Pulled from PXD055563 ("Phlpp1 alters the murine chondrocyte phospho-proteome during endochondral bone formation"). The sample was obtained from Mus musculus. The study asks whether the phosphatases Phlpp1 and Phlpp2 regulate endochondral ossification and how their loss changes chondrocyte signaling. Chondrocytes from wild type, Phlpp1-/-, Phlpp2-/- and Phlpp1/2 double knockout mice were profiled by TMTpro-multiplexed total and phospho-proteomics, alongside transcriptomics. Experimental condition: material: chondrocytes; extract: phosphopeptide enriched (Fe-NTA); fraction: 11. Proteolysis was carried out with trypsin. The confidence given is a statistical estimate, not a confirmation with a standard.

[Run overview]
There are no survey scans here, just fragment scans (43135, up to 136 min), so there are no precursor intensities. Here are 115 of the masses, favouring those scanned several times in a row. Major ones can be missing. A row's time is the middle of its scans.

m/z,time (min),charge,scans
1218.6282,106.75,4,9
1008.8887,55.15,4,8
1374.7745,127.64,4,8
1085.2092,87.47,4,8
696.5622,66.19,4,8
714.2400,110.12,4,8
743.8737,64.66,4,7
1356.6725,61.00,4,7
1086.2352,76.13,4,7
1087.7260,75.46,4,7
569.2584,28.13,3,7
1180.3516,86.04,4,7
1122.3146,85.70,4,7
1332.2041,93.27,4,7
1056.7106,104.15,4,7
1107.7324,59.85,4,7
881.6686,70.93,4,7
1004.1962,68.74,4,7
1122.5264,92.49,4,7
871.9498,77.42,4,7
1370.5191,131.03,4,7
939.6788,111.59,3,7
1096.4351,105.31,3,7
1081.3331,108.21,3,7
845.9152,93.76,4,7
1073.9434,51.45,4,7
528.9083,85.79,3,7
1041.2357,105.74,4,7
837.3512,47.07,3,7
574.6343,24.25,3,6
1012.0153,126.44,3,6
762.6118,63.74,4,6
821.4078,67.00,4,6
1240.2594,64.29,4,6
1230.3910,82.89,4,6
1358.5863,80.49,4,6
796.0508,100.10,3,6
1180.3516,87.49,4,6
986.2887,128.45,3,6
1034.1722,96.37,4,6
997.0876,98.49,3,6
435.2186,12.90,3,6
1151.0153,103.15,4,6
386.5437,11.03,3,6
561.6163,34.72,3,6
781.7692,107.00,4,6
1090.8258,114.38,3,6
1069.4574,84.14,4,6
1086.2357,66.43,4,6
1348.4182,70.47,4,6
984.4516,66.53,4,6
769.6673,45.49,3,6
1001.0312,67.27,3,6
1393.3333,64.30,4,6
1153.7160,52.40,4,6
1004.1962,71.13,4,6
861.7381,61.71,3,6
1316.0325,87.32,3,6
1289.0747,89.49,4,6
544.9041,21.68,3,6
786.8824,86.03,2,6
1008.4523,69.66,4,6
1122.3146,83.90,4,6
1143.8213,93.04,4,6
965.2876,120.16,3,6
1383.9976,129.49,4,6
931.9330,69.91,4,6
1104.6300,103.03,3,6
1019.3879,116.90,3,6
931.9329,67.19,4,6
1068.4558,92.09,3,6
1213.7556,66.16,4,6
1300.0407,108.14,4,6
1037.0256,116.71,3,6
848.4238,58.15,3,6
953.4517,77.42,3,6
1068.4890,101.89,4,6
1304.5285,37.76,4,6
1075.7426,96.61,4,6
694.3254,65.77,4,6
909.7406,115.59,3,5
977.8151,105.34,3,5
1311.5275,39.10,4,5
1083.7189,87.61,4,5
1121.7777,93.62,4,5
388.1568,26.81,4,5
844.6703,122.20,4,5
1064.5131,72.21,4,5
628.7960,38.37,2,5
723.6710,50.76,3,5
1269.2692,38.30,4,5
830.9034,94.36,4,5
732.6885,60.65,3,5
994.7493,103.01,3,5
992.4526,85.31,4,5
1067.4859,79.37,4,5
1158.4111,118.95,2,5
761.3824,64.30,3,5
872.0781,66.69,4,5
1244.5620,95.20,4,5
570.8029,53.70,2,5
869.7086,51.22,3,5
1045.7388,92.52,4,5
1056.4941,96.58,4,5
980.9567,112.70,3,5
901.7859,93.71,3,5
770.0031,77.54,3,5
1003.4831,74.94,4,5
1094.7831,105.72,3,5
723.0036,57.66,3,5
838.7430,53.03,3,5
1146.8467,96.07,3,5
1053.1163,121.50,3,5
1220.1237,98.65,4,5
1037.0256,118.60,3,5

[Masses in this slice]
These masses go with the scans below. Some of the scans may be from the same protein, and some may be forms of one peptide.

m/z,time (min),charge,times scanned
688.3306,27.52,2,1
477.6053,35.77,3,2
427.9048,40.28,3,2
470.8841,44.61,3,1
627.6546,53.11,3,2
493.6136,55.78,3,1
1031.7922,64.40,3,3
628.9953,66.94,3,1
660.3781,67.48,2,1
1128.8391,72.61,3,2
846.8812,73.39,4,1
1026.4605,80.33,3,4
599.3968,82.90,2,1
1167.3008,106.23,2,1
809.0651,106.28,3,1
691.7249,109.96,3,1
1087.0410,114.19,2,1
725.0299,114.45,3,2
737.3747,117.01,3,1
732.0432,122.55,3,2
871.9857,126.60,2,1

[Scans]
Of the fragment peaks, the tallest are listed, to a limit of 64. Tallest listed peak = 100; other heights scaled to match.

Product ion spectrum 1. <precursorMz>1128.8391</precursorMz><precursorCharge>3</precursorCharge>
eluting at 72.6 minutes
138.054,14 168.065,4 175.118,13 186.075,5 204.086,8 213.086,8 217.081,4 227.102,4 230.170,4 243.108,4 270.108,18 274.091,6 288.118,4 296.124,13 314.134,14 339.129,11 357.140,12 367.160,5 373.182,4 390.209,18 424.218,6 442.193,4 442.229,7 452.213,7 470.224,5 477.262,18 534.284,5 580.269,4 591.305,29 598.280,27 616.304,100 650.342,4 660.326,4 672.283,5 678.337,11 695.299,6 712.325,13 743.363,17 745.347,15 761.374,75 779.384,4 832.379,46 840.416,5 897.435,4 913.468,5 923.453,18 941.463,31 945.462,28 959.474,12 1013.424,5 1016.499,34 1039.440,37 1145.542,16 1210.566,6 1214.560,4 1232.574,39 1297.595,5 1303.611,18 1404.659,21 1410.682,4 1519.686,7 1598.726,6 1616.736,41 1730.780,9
Leading candidate: (tmtpro)-GDGGSTPT(ph)PGDSLQNPDTASEALSEPESQR - about even, 60%; (tmtpro)-GDGGST(ph)PTPGDSLQNPDTASEALSEPESQR - less likely, 30%
Source protein: Mitoguardin 2 (Miga2, Q8BK03)
Labelled peaks, taking the likeliest candidate:
175.12 → y1
390.21 → y3
616.30 → y5
745.35 → y6
832.38 → y7
945.46 → y8
1016.50 → y9
1145.54 → y10
1232.57 → y11
1303.61 → y12
1404.66 → y13
1519.69 → y14
1616.74 → y15
1730.78 → y16
477.26 → b2
534.28 → b3
591.31 → b4
678.34 → b5
779.38 → b6
1214.56 → y11-H2O
1598.73 → y15-H2O
660.33 → b5-H2O
761.37 → b6-H2O
959.47 → b8-H3PO4
1039.44 → b8-H2O
650.34 → a5
213.09 → internal PD
217.08 → internal DT
227.10 → internal EP
243.11 → internal QN
270.11 → internal PGD
288.12 → internal DTA
296.12 → internal PDT-H2O
314.13 → internal PDT
357.14 → internal PGDS
442.19 → internal PESQ
470.22 → internal PGDSL
598.28 → internal PGDSLQ

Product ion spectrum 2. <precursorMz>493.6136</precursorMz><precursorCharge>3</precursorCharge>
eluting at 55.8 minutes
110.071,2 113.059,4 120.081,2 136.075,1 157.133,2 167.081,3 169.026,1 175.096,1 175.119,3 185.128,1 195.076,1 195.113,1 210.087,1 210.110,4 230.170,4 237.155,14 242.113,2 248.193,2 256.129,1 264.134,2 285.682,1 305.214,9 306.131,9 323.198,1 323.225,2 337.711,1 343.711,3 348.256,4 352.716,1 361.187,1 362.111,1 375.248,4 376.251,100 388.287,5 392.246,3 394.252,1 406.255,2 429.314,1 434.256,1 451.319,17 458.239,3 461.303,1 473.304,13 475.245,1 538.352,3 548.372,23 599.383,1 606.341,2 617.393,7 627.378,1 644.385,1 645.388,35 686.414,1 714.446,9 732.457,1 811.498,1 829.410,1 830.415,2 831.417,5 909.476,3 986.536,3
Leading candidate: (tmtpro)-APPPPS(ph)PK(tmtpro) - almost certain, 99%
Source protein: Protein cordon-bleu (Cobl, Q5NBX1)
Labelled peaks:
451.32 → y1
548.37 → y2
909.48 → y5
376.25 → b1
473.30 → b2
617.39 → y3-H3PO4
714.45 → y4-H3PO4
811.50 → y5-H3PO4
406.26 → y5-H3PO4++
348.26 → a1
195.11 → internal PP
362.11 → internal PPS(ph)
305.21 → intact tag

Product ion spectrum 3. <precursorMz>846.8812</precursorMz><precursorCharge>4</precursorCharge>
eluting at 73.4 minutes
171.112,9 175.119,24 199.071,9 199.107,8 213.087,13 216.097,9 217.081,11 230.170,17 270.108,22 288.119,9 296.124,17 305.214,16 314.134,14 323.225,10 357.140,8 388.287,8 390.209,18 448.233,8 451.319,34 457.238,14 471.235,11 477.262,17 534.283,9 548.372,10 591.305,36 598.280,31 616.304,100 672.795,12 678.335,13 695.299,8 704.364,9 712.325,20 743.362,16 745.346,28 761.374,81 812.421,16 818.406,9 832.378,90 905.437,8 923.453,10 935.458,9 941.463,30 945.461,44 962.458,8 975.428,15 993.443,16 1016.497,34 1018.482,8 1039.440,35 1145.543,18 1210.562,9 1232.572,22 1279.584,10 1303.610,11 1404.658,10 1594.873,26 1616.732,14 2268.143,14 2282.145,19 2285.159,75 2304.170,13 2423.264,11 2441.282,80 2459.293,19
Leading candidate: (tmtpro)-GDGGST(ph)PTPGDSLQNPDTASEALSEPESQR - highly likely, 95%
Source protein: Mitoguardin 2 (Miga2, Q8BK03)
Labelled peaks:
175.12 → y1
390.21 → y3
616.30 → y5
745.35 → y6
832.38 → y7
945.46 → y8
1016.50 → y9
1145.54 → y10
1232.57 → y11
1303.61 → y12
1404.66 → y13
1616.73 → y15
477.26 → b2
534.28 → b3
591.31 → b4
678.34 → b5
761.37 → b6-H3PO4
1039.44 → b8-H2O
171.11 → internal PT-CO
199.07 → internal DT-H2O
199.11 → internal PT
213.09 → internal PD
216.10 → internal SQ
217.08 → internal DT
270.11 → internal PGD
288.12 → internal DTA
296.12 → internal PDT-H2O
314.13 → internal PDT
357.14 → internal PGDS
598.28 → internal PGDSLQ
305.21 → intact tag

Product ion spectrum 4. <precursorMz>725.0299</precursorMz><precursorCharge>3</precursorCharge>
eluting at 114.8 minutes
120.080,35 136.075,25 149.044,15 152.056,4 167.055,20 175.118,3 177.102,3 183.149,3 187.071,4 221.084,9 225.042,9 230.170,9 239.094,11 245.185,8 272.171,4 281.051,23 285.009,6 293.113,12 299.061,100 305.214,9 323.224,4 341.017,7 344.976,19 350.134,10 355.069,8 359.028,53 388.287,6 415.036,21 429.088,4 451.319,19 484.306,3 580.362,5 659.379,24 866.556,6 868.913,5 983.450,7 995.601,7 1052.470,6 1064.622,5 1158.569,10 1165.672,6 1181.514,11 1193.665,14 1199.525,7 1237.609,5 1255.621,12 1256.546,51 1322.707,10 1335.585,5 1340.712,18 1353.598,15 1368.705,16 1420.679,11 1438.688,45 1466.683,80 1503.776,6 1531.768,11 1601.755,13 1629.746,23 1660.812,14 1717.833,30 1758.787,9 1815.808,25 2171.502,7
Leading candidate: (tmtpro)-RES(ph)PESEGPIYEGLIL - almost certain, 99%
Source protein: Vacuolar protein sorting-associated protein 35 (Vps35, Q9EQH3)
Labelled peaks:
245.19 → y2
983.45 → b5
1199.53 → b7
1256.55 → b8
1353.60 → b9
1466.68 → b10
1629.75 → b11
1758.79 → b12
1815.81 → b13
659.38 → b3-H3PO4
1052.47 → b6-H2O
1181.51 → b7-H2O
1158.57 → b8-H3PO4
1255.62 → b9-H3PO4
1335.59 → b9-H2O
1368.71 → b10-H3PO4
1531.77 → b11-H3PO4
1660.81 → b12-H3PO4
1717.83 → b13-H3PO4
1438.69 → a10
1601.76 → a11
350.13 → internal YEG
136.08 → immonium Y
305.21 → intact tag

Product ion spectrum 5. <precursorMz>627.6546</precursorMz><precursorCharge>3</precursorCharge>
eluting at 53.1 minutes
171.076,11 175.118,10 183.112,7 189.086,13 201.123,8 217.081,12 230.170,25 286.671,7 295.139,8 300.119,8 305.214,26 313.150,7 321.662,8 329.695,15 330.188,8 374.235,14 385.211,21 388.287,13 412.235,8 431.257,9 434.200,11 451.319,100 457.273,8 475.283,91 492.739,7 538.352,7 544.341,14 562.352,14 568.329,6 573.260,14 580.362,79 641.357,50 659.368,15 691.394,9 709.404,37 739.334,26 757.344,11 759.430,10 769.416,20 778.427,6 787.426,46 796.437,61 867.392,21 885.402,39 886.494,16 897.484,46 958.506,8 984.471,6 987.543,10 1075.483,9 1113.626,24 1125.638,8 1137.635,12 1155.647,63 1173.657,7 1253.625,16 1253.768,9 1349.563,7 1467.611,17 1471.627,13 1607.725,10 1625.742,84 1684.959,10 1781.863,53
Leading candidate: (tmtpro)-S(ph)TPSQVTSEEK(tmtpro) - more likely than not, 65%; (tmtpro)-ST(ph)PSQVTSEEK(tmtpro) - less likely, 30%
Source protein: Microtubule-associated protein 1A (Map1a, Q9QYR6)
Labelled peaks, taking the likeliest candidate:
451.32 → y1
580.36 → y2
709.40 → y3
796.44 → y4
897.48 → y5
573.26 → b2
757.34 → b4
885.40 → b5
984.47 → b6
562.35 → y2-H2O
691.39 → y3-H2O
778.43 → y4-H2O
475.28 → b2-H3PO4
659.37 → b4-H3PO4
739.33 → b4-H2O
787.43 → b5-H3PO4
867.39 → b5-H2O
886.49 → b6-H3PO4
987.54 → b7-H3PO4
171.08 → internal TS-H2O
183.11 → internal VT-H2O
189.09 → internal TS
201.12 → internal VT
217.08 → internal SE
295.14 → internal PSQ-H2O
313.15 → internal PSQ
305.21 → intact tag

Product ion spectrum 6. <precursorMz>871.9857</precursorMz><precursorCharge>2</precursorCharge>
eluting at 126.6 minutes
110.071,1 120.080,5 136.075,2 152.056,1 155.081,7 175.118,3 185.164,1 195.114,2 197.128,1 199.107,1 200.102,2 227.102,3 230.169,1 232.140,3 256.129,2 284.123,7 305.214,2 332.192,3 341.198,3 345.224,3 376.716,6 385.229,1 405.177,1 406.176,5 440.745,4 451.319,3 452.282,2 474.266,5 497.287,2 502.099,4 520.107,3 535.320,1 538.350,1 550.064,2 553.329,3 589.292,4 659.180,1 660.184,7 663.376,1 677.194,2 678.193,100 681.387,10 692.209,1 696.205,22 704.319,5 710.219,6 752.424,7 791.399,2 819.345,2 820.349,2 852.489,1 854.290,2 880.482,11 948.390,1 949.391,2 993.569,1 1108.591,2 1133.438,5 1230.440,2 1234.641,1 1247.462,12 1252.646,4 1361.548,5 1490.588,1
Leading candidate: (tmtpro)-FTQAQLDSGLVLF - almost certain, 99%
Source protein: Chondroitin sulfate proteoglycan 4 (Cspg4, Q8VHY0)
Labelled peaks:
452.28 → b1
553.33 → b2
681.39 → b3
752.42 → b4
880.48 → b5
993.57 → b6
1108.59 → b7
1252.65 → b9
535.32 → b2-H2O
663.38 → b3-H2O
1234.64 → b9-H2O
852.49 → a5
120.08 → immonium F
305.21 → intact tag

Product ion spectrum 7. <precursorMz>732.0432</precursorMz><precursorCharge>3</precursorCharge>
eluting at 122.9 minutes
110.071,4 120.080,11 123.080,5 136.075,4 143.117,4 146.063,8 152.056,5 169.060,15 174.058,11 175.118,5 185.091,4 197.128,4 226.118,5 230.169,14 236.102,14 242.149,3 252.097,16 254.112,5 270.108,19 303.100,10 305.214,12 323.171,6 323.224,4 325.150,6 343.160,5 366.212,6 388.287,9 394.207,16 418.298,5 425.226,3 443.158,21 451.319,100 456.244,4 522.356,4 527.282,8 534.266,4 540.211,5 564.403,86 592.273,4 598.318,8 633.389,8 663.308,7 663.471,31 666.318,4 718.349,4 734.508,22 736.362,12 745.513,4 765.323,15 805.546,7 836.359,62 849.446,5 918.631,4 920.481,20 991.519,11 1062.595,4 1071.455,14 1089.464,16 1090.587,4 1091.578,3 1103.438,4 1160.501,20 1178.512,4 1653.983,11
Leading candidate: (ac)-MEGT(ph)PPGAAPSSALAAVLK(tmtpro) - highly likely, 95%
Source protein: Deoxyhypusine synthase (Dhps, Q3TXU5)
Labelled peaks:
451.32 → y1
564.40 → y2
663.47 → y3
734.51 → y4
805.55 → y5
918.63 → y6
1653.98 → y15
174.06 → b1
303.10 → b2
443.16 → b4-H3PO4
540.21 → b5-H3PO4
765.32 → b8-H3PO4
836.36 → b9-H3PO4
1178.51 → b13-H3PO4
146.06 → a1
185.09 → internal PS
226.12 → internal PGA
242.15 → internal AAV
323.17 → internal PPGA
343.16 → internal APSS
394.21 → internal PPGAA
456.24 → internal PSSAL
527.28 → internal PSSALA
305.21 → intact tag

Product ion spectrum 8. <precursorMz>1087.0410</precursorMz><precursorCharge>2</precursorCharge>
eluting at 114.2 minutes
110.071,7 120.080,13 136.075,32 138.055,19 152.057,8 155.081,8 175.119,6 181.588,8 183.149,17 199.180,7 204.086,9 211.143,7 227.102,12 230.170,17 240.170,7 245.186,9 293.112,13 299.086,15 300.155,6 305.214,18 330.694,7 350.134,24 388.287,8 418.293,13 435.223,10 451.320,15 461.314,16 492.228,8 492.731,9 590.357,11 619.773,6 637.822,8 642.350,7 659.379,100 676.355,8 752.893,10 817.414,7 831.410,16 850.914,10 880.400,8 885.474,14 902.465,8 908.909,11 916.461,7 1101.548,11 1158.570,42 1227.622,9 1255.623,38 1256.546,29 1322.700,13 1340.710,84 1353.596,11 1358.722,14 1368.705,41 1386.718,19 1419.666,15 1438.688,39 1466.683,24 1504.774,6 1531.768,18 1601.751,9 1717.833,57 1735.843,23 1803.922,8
Same neutral mass as scan 4, at another charge. The peaks in common include that scan's b8, b9, b10 and y2.
Leading candidate: (tmtpro)-RES(ph)PESEGPIYEGLIL - almost certain, 99%
Source protein: Vacuolar protein sorting-associated protein 35 (Vps35, Q9EQH3)
Labelled peaks:
245.19 → y2
461.31 → b1
590.36 → b2
1256.55 → b8
1353.60 → b9
1466.68 → b10
659.38 → b3-H3PO4
885.47 → b5-H3PO4
1101.55 → b7-H3PO4
1158.57 → b8-H3PO4
619.77 → b8-H2O++
1255.62 → b9-H3PO4
1368.71 → b10-H3PO4
1531.77 → b11-H3PO4
1717.83 → b13-H3PO4
1438.69 → a10
155.08 → internal GP
183.15 → internal PI-CO
211.14 → internal PI
227.10 → internal PE
293.11 → internal YE
300.16 → internal EGL
350.13 → internal YEG
136.08 → immonium Y
305.21 → intact tag

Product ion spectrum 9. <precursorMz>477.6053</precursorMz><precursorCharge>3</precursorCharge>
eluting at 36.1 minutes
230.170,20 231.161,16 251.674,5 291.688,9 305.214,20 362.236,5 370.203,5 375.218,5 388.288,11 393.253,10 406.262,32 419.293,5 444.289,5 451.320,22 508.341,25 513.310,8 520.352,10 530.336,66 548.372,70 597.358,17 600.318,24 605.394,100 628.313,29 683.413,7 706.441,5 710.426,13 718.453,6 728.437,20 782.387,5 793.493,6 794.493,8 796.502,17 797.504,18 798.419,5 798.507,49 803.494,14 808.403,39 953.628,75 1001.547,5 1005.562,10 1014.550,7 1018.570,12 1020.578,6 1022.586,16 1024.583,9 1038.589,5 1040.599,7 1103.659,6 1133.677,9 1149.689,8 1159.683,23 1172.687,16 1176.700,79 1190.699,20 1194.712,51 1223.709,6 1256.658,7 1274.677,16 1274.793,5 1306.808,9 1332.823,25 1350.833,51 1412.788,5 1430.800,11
Leading candidate: (tmtpro)-RS(ph)PTPGK(tmtpro) - almost certain, 99%
Source protein: Microtubule-associated protein 1A (Map1a, Q9QYR6)
Labelled peaks:
451.32 → y1
508.34 → y2
605.39 → y3
706.44 → y4
803.49 → y5
231.16 → b1++
628.31 → b2
530.34 → b2-H3PO4
728.44 → b4-H3PO4
808.40 → b4-H2O
600.32 → a2
1430.80 → precursor
305.21 → intact tag

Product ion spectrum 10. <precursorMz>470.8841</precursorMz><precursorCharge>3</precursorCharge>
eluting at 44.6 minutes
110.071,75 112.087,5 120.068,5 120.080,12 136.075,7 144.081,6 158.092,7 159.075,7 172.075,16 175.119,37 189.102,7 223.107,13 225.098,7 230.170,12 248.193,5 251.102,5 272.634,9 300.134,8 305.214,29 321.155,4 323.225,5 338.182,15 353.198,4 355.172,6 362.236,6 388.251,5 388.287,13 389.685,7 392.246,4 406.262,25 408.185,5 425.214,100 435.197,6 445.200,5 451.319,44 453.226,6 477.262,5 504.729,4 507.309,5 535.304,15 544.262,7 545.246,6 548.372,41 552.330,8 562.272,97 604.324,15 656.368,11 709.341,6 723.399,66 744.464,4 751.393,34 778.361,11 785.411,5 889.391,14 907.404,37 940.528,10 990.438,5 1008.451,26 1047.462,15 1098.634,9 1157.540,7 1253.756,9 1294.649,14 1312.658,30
Leading candidate: (tmtpro)-TES(ph)FHSYR - almost certain, 99%
Source protein: BTB/POZ domain-containing protein KCTD3 (Kctd3, Q8BFX3)
Labelled peaks:
175.12 → y1
338.18 → y2
425.21 → y3
562.27 → y4
709.34 → y5
355.17 → y5++
406.26 → b1
535.30 → b2
158.09 → y1-NH3
321.16 → y2-NH3
408.19 → y3-NH3
544.26 → y4-H2O
545.25 → y4-NH3
272.63 → y4-H2O++
778.36 → y6-H3PO4
389.69 → y6-H3PO4++
907.40 → y7-H3PO4
604.32 → b3-H3PO4
751.39 → b4-H3PO4
507.31 → a2
223.11 → internal SY-CO
225.10 → internal HS
251.10 → internal SY
110.07 → immonium H
112.09 → immonium R-NH3
120.08 → immonium F
136.08 → immonium Y
305.21 → intact tag

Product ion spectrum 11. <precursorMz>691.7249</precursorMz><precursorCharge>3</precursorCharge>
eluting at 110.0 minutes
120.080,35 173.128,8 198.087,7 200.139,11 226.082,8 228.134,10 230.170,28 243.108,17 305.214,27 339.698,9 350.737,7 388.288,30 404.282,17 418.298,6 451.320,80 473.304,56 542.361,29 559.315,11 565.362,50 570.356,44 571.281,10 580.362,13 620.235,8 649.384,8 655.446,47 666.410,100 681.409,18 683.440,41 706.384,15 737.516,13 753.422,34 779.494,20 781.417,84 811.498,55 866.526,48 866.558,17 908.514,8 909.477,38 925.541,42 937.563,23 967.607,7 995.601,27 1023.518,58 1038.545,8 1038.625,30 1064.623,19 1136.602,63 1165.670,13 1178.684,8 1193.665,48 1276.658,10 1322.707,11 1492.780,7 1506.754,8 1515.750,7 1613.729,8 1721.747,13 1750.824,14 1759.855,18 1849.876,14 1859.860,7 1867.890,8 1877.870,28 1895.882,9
Leading candidate: (tmtpro)-VS(ph)PLQNLASITNK(tmtpro) - almost certain, 99%
Source protein: Histone-lysine N-methyltransferase MECOM (Mecom, P14404)
Labelled peaks:
451.32 → y1
565.36 → y2
666.41 → y3
779.49 → y4
866.53 → y5
937.56 → y6
404.28 → b1
571.28 → b2
781.42 → b4
909.48 → b5
1023.52 → b6
1136.60 → b7
649.38 → y3-NH3
473.30 → b2-H3PO4
570.36 → b3-H3PO4
683.44 → b4-H3PO4
811.50 → b5-H3PO4
925.54 → b6-H3PO4
1038.63 → b7-H3PO4
1276.66 → b9-H2O
753.42 → a4
200.14 → internal NL-CO
228.13 → internal NL
243.11 → internal QN
305.21 → intact tag

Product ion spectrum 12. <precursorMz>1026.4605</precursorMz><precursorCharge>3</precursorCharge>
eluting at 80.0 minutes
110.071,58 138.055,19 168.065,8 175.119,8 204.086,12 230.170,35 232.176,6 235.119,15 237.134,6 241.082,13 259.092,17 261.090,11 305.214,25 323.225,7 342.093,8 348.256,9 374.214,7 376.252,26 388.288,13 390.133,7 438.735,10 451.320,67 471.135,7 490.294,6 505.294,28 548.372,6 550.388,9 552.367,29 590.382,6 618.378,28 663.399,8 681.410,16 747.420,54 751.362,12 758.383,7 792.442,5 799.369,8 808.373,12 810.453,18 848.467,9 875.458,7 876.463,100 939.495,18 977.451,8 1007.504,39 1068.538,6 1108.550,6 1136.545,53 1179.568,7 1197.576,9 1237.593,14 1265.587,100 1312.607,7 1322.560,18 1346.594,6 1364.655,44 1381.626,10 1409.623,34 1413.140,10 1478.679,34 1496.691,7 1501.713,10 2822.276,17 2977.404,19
Leading candidate: (tmtpro)-AELEEMEEVHPS(ph)DEEEEETK(tmtpro) - almost certain, 99%
Source protein: Microtubule-associated protein 1A (Map1a, Q9QYR6)
Labelled peaks:
451.32 → y1
552.37 → y2
681.41 → y3
810.45 → y4
939.50 → y5
1068.54 → y6
1197.58 → y7
1312.61 → y8
376.25 → b1
505.29 → b2
618.38 → b3
747.42 → b4
876.46 → b5
1007.50 → b6
1136.55 → b7
1265.59 → b8
1364.66 → b9
1501.71 → b10
751.36 → b10++
663.40 → y3-H2O
792.44 → y4-H2O
1179.57 → y7-H2O
1381.63 → y9-H3PO4
1478.68 → y10-H3PO4
808.37 → y11-H3PO4++
348.26 → a1
590.38 → a3
848.47 → a5
1108.55 → a7
1237.59 → a8
235.12 → internal HP
237.13 → internal VH
241.08 → internal EE-H2O
259.09 → internal EE
261.09 → internal EM
390.13 → internal EEM
110.07 → immonium H
305.21 → intact tag

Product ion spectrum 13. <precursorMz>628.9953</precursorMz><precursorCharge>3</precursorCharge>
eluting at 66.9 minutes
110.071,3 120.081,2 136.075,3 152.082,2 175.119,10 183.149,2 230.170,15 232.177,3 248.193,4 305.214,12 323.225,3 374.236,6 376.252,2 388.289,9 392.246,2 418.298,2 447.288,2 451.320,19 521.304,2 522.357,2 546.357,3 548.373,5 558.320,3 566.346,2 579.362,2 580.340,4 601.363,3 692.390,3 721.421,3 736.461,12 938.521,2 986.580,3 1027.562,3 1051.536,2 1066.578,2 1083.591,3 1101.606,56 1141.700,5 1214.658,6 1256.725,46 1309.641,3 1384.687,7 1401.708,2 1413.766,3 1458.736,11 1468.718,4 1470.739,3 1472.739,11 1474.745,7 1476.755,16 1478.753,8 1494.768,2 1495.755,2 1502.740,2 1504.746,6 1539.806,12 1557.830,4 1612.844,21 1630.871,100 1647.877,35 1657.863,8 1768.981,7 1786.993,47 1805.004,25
Leading candidate: (tmtpro)-SFS(ph)LQSDK(tmtpro)ER - about even, 60%; (tmtpro)-S(ph)FSLQSDK(tmtpro)ER - less likely, 30%
Source protein: Neurobeachin like 1 (Nbeal1, E9PYP2)
Labelled peaks, taking the likeliest candidate:
175.12 → y1
736.46 → y3
938.52 → y5
1066.58 → y6
392.25 → b1
521.30 → b2-H2O
721.42 → b4-H3PO4
1051.54 → b7-H3PO4
120.08 → immonium F
305.21 → intact tag

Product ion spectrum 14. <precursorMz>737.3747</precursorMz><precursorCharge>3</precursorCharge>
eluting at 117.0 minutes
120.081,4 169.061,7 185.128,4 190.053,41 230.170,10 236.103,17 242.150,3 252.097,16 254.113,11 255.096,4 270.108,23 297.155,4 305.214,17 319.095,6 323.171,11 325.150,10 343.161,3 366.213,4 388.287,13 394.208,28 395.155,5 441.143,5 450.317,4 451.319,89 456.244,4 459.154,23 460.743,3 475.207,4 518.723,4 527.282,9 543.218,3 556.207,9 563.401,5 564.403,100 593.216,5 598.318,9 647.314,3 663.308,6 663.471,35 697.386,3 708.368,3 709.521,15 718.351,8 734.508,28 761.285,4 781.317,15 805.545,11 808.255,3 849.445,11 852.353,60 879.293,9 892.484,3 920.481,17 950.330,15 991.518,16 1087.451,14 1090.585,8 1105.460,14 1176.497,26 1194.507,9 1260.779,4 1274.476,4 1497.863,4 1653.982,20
Relative to scan 7, this peptide measures about 15.99 Da heavier. Recurring here: that scan's y1, y2, y3, y4, y5 and y15. Moved by the same mass: that scan's b1 to 190.05, b2 to 319.10.
Leading candidate: (ac)-M(ox)EGT(ph)PPGAAPSSALAAVLK(tmtpro) - almost certain, 99%
Source protein: Deoxyhypusine synthase (Dhps, Q3TXU5)
Labelled peaks:
451.32 → y1
564.40 → y2
663.47 → y3
734.51 → y4
805.55 → y5
1260.78 → y10
1653.98 → y15
190.05 → b1
319.10 → b2
808.26 → b7
879.29 → b8
950.33 → b9
255.10 → b2-CH4SO
459.15 → b4-H3PO4
556.21 → b5-H3PO4
781.32 → b8-H3PO4
852.35 → b9-H3PO4
1194.51 → b13-H3PO4
1274.48 → b13-H2O
185.13 → internal AL
242.15 → internal AAV
297.16 → internal PGAA
323.17 → internal PPGA
343.16 → internal APSS
394.21 → internal PPGAA
456.24 → internal PSSAL
527.28 → internal PSSALA
305.21 → intact tag

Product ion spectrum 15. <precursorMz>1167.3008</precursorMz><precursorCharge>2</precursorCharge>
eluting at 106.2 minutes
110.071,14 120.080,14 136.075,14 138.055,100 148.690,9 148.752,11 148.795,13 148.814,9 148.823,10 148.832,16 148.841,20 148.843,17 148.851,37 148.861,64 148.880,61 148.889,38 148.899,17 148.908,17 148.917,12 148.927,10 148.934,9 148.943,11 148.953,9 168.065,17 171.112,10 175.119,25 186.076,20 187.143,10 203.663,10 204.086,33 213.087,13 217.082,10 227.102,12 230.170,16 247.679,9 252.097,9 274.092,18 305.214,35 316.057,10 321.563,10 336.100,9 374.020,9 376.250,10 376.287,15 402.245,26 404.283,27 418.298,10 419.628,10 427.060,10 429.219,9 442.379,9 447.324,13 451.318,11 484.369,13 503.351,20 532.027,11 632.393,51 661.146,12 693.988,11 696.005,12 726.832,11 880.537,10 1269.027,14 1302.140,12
Leading candidate: unknown

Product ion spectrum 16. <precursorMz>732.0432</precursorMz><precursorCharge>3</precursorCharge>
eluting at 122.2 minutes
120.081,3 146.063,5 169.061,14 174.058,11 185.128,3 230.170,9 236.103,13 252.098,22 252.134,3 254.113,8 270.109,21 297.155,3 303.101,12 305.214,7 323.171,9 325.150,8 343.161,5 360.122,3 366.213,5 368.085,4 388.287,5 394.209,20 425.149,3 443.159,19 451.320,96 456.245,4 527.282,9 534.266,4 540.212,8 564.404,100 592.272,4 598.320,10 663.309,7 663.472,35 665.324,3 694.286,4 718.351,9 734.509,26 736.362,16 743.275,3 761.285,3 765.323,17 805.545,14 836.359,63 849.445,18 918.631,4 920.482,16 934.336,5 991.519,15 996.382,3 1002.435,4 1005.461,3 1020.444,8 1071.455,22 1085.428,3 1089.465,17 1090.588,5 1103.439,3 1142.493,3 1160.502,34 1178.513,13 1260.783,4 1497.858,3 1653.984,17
Same precursor as scan 7. Shared peaks include scan 7's b2, y1, y2, y3, y4, y5, y6 and y15.
Leading candidate: (ac)-MEGT(ph)PPGAAPSSALAAVLK(tmtpro) - almost certain, 99%
Source protein: Deoxyhypusine synthase (Dhps, Q3TXU5)
Labelled peaks:
451.32 → y1
564.40 → y2
663.47 → y3
734.51 → y4
805.55 → y5
918.63 → y6
1260.78 → y10
1653.98 → y15
174.06 → b1
303.10 → b2
360.12 → b3
934.34 → b9
443.16 → b4-H3PO4
540.21 → b5-H3PO4
694.29 → b7-H3PO4
765.32 → b8-H3PO4
836.36 → b9-H3PO4
1020.44 → b11-H3PO4
1178.51 → b13-H3PO4
146.06 → a1
185.13 → internal AL
252.13 → internal PPG
297.16 → internal PGAA
323.17 → internal PPGA
343.16 → internal APSS
368.09 → internal EGT(ph)
394.21 → internal PPGAA
456.25 → internal PSSAL
527.28 → internal PSSALA
305.21 → intact tag

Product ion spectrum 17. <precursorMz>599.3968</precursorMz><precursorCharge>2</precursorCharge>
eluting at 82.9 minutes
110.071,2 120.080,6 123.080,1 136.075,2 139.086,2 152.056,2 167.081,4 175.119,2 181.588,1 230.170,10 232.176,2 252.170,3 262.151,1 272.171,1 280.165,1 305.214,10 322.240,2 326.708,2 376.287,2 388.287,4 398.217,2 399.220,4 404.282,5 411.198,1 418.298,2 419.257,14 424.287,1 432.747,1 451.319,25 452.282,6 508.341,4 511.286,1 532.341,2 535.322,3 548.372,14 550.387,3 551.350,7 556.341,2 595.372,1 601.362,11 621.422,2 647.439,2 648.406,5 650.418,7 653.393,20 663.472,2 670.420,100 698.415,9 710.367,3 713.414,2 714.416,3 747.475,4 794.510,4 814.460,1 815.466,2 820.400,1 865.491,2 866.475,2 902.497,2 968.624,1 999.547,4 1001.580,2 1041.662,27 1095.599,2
Leading candidate: unidentified

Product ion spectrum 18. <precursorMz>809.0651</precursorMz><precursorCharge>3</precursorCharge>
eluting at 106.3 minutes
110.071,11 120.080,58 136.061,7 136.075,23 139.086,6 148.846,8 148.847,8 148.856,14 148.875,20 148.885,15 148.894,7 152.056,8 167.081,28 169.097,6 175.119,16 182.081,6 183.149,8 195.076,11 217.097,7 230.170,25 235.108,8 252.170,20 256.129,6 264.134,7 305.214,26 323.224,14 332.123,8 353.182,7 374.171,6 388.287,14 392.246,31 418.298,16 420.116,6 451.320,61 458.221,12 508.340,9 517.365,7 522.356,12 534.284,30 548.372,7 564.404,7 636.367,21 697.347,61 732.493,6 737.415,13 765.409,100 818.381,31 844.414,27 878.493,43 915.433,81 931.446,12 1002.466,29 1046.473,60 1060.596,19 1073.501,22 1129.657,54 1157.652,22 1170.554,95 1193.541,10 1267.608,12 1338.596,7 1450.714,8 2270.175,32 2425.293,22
Leading candidate: (tmtpro)-SPFEIIS(ph)PPASPPEMTGQR - almost certain, 99%
Source protein: Microtubule-associated protein 1A (Map1a, Q9QYR6)
Labelled peaks:
175.12 → y1
818.38 → y7
915.43 → y8
458.22 → y8++
1002.47 → y9
1073.50 → y10
1170.55 → y11
1267.61 → y12
392.25 → b1
636.37 → b3
765.41 → b4
878.49 → b5
1060.60 → b7-H3PO4
1157.65 → b8-H3PO4
737.42 → a4
169.10 → internal PA
256.13 → internal PAS
353.18 → internal PPAS
374.17 → internal PFE
120.08 → immonium F
305.21 → intact tag

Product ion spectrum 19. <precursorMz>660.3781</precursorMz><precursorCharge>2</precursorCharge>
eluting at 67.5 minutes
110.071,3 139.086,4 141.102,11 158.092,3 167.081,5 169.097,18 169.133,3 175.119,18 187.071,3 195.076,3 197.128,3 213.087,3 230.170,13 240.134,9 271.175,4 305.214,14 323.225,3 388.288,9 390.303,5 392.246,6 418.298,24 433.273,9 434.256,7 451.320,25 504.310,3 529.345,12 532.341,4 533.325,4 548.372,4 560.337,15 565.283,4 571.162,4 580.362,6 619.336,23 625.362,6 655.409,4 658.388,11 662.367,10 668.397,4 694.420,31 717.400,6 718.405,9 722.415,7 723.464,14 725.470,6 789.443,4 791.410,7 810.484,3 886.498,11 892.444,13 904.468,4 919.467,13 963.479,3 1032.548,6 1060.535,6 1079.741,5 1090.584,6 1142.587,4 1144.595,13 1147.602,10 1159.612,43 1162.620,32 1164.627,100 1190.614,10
Leading candidate: (tmtpro)-EVEEQLIR - almost certain, 99%
Source protein: Chondroitin sulfate proteoglycan 4 (Cspg4, Q8VHY0)
Labelled peaks:
175.12 → y1
529.35 → y4
658.39 → y5
886.50 → y7
434.26 → b1
533.33 → b2
662.37 → b3
791.41 → b4
919.47 → b5
1032.55 → b6
158.09 → y1-NH3
271.18 → y2-NH3
305.21 → intact tag

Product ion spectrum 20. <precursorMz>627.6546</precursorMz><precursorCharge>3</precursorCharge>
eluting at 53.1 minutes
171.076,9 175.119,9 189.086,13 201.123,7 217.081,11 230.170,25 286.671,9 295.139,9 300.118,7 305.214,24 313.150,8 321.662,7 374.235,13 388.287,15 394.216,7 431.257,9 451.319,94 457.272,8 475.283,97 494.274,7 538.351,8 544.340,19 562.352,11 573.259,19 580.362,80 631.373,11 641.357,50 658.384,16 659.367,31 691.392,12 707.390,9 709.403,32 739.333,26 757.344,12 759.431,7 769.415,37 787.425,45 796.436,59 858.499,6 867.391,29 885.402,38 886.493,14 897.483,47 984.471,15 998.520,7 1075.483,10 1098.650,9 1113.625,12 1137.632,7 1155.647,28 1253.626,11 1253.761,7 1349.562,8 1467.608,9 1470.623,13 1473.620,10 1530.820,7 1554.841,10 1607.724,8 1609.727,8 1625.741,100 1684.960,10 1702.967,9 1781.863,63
Leading candidate: (tmtpro)-S(ph)TPSQVTSEEK(tmtpro) - more likely than not, 70%; (tmtpro)-ST(ph)PSQVTSEEK(tmtpro) - less likely, 30%
Source protein: Microtubule-associated protein 1A (Map1a, Q9QYR6)
Labelled peaks, taking the likeliest candidate:
451.32 → y1
580.36 → y2
709.40 → y3
796.44 → y4
897.48 → y5
573.26 → b2
757.34 → b4
885.40 → b5
984.47 → b6
562.35 → y2-H2O
691.39 → y3-H2O
475.28 → b2-H3PO4
659.37 → b4-H3PO4
739.33 → b4-H2O
787.43 → b5-H3PO4
867.39 → b5-H2O
886.49 → b6-H3PO4
171.08 → internal TS-H2O
189.09 → internal TS
201.12 → internal VT
217.08 → internal SE
295.14 → internal PSQ-H2O
313.15 → internal PSQ
305.21 → intact tag

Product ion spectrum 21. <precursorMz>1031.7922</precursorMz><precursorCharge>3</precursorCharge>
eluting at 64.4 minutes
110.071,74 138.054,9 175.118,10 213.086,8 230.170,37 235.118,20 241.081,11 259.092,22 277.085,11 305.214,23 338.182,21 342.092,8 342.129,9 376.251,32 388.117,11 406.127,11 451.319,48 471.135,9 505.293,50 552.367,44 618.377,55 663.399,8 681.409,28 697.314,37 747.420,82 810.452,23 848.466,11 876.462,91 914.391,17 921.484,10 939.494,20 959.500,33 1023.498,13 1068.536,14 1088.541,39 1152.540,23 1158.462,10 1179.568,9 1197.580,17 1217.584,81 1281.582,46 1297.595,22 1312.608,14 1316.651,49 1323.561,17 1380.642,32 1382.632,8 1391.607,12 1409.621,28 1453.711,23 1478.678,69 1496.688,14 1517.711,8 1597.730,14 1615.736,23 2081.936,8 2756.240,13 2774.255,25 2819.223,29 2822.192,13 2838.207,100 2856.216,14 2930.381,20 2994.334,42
Against scan 12, the neutral mass is about 16.00 Da heavier. Recurring here: that scan's y1, y2, y3, y4, y5, y6, y7 and y8. Moved by the same mass: scan 12's b6 to 1023.50, b7 to 1152.54, b8 to 1281.58, b9 to 1380.64, b10 to 1517.71.
Leading candidate: (tmtpro)-AELEEM(ox)EEVHPS(ph)DEEEEETK(tmtpro) - almost certain, 99%
Source protein: Microtubule-associated protein 1A (Map1a, Q9QYR6)
Labelled peaks:
451.32 → y1
552.37 → y2
681.41 → y3
810.45 → y4
939.49 → y5
1068.54 → y6
1197.58 → y7
1312.61 → y8
376.25 → b1
505.29 → b2
618.38 → b3
747.42 → b4
876.46 → b5
1023.50 → b6
1152.54 → b7
1281.58 → b8
1380.64 → b9
1517.71 → b10
663.40 → y3-H2O
921.48 → y5-H2O
1179.57 → y7-H2O
1478.68 → y10-H3PO4
1615.74 → y11-H3PO4
959.50 → b6-CH4SO
1088.54 → b7-CH4SO
1217.58 → b8-CH4SO
1316.65 → b9-CH4SO
1453.71 → b10-CH4SO
848.47 → a5
235.12 → internal HP
241.08 → internal EE-H2O
259.09 → internal EE
277.09 → internal EM(ox)
388.12 → internal EEM(ox)-H2O
406.13 → internal EEM(ox)
110.07 → immonium H
305.21 → intact tag

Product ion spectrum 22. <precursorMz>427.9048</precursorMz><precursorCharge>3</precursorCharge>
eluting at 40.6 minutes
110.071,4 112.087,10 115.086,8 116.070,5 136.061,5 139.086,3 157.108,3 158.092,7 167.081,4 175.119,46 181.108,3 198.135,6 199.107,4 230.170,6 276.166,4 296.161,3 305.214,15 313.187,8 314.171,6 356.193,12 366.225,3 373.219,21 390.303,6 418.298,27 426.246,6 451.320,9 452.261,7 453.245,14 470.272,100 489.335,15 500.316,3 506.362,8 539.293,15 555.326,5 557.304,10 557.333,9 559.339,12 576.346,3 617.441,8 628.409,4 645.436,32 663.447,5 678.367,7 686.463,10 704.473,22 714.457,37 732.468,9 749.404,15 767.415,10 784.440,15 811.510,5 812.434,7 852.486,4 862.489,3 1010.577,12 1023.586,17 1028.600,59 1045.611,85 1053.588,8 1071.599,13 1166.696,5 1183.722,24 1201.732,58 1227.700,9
Leading candidate: (tmtpro)-LARS(ph)PPTR - almost certain, 99%
Source protein: Protein cordon-bleu (Cobl, Q5NBX1)
Labelled peaks:
175.12 → y1
276.17 → y2
373.22 → y3
470.27 → y4
418.30 → b1
489.34 → b2
645.44 → b3
812.43 → b4
157.11 → y1-H2O
158.09 → y1-NH3
356.19 → y3-NH3
452.26 → y4-H2O
453.25 → y4-NH3
539.29 → y5-H3PO4
628.41 → b3-NH3
714.46 → b4-H3PO4
811.51 → b5-H3PO4
390.30 → a1
617.44 → a3
784.44 → a4
296.16 → internal PPT
112.09 → immonium R-NH3
305.21 → intact tag

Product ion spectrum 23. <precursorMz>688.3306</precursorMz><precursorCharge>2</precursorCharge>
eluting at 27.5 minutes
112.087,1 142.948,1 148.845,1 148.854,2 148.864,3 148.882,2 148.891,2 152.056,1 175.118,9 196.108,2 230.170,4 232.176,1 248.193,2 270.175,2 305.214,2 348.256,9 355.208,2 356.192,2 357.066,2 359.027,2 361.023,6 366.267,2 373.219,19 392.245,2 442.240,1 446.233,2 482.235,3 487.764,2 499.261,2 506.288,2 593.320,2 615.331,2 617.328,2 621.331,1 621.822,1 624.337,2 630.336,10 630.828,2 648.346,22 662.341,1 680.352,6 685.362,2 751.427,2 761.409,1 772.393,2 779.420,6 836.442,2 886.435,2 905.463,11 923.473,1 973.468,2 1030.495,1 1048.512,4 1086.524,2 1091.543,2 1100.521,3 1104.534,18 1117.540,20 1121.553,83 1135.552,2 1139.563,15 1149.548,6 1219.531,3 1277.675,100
Leading candidate: (tmtpro)-SNSSVGS(ph)PTR - almost certain, 99%
Source protein: Protein TANC2 (Tanc2, A2A690)
Labelled peaks:
175.12 → y1
373.22 → y3
392.25 → b1
506.29 → b2
593.32 → b3
680.35 → b4
779.42 → b5
836.44 → b6
355.21 → y3-H2O
356.19 → y3-NH3
442.24 → y4-H3PO4
499.26 → y5-H3PO4
685.36 → y7-H3PO4
772.39 → y8-H3PO4
886.44 → y9-H3PO4
662.34 → b4-H2O
761.41 → b5-H2O
905.46 → b7-H3PO4
751.43 → a5
112.09 → immonium R-NH3
305.21 → intact tag

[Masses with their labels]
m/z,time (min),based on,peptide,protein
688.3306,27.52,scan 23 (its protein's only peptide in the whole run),(tmtpro)-SNSSVGS(ph)PTR,Tanc2 (rests on one peptide)
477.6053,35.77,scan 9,(tmtpro)-RS(ph)PTPGK(tmtpro),Map1a
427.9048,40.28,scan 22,(tmtpro)-LARS(ph)PPTR,Cobl
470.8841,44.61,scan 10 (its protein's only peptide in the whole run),(tmtpro)-TES(ph)FHSYR,Kctd3 (rests on one peptide)
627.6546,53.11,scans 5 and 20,(tmtpro)-S(ph)TPSQVTSEEK(tmtpro) (site uncertain),Map1a
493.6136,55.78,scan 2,(tmtpro)-APPPPS(ph)PK(tmtpro),Cobl
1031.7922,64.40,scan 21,(tmtpro)-AELEEM(ox)EEVHPS(ph)DEEEEETK(tmtpro),Map1a
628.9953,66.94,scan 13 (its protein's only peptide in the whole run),(tmtpro)-SFS(ph)LQSDK(tmtpro)ER (site uncertain),Nbeal1 (rests on one peptide)
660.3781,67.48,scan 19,(tmtpro)-EVEEQLIR,Cspg4
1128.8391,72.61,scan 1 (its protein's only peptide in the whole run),(tmtpro)-GDGGSTPT(ph)PGDSLQNPDTASEALSEPESQR (site uncertain),Miga2 (rests on one peptide)
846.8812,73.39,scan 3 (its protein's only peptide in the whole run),(tmtpro)-GDGGST(ph)PTPGDSLQNPDTASEALSEPESQR,Miga2 (rests on one peptide)
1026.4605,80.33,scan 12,(tmtpro)-AELEEMEEVHPS(ph)DEEEEETK(tmtpro),Map1a
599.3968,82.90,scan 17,unknown,-
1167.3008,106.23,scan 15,unknown,-
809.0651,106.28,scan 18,(tmtpro)-SPFEIIS(ph)PPASPPEMTGQR,Map1a
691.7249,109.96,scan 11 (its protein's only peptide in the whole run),(tmtpro)-VS(ph)PLQNLASITNK(tmtpro),Mecom (rests on one peptide)
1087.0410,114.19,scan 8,(tmtpro)-RES(ph)PESEGPIYEGLIL,Vps35
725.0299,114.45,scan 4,(tmtpro)-RES(ph)PESEGPIYEGLIL,Vps35
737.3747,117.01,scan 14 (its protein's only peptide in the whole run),(ac)-M(ox)EGT(ph)PPGAAPSSALAAVLK(tmtpro),Dhps (rests on one peptide)
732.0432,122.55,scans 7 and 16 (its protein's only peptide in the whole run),(ac)-MEGT(ph)PPGAAPSSALAAVLK(tmtpro),Dhps (rests on one peptide)
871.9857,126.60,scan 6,(tmtpro)-FTQAQLDSGLVLF,Cspg4

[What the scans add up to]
- Scans 2 and 22: 2 peptides of Protein cordon-bleu (Cobl, Q5NBX1). These scans cover residues 327-334 and 979-986 of its 1337 residues.
- Scans 5, 9, 12, 18, 20 and 21: 4 peptides of Microtubule-associated protein 1A (Map1a, Q9QYR6). These scans cover residues 656-675, 1762-1780, 2602-2608 and 2623-2633 of its 2776 residues.
- Scans 6 and 19: 2 peptides of Chondroitin sulfate proteoglycan 4 (Cspg4, Q8VHY0). These scans cover residues 1429-1436 and 1539-1551 of its 2327 residues.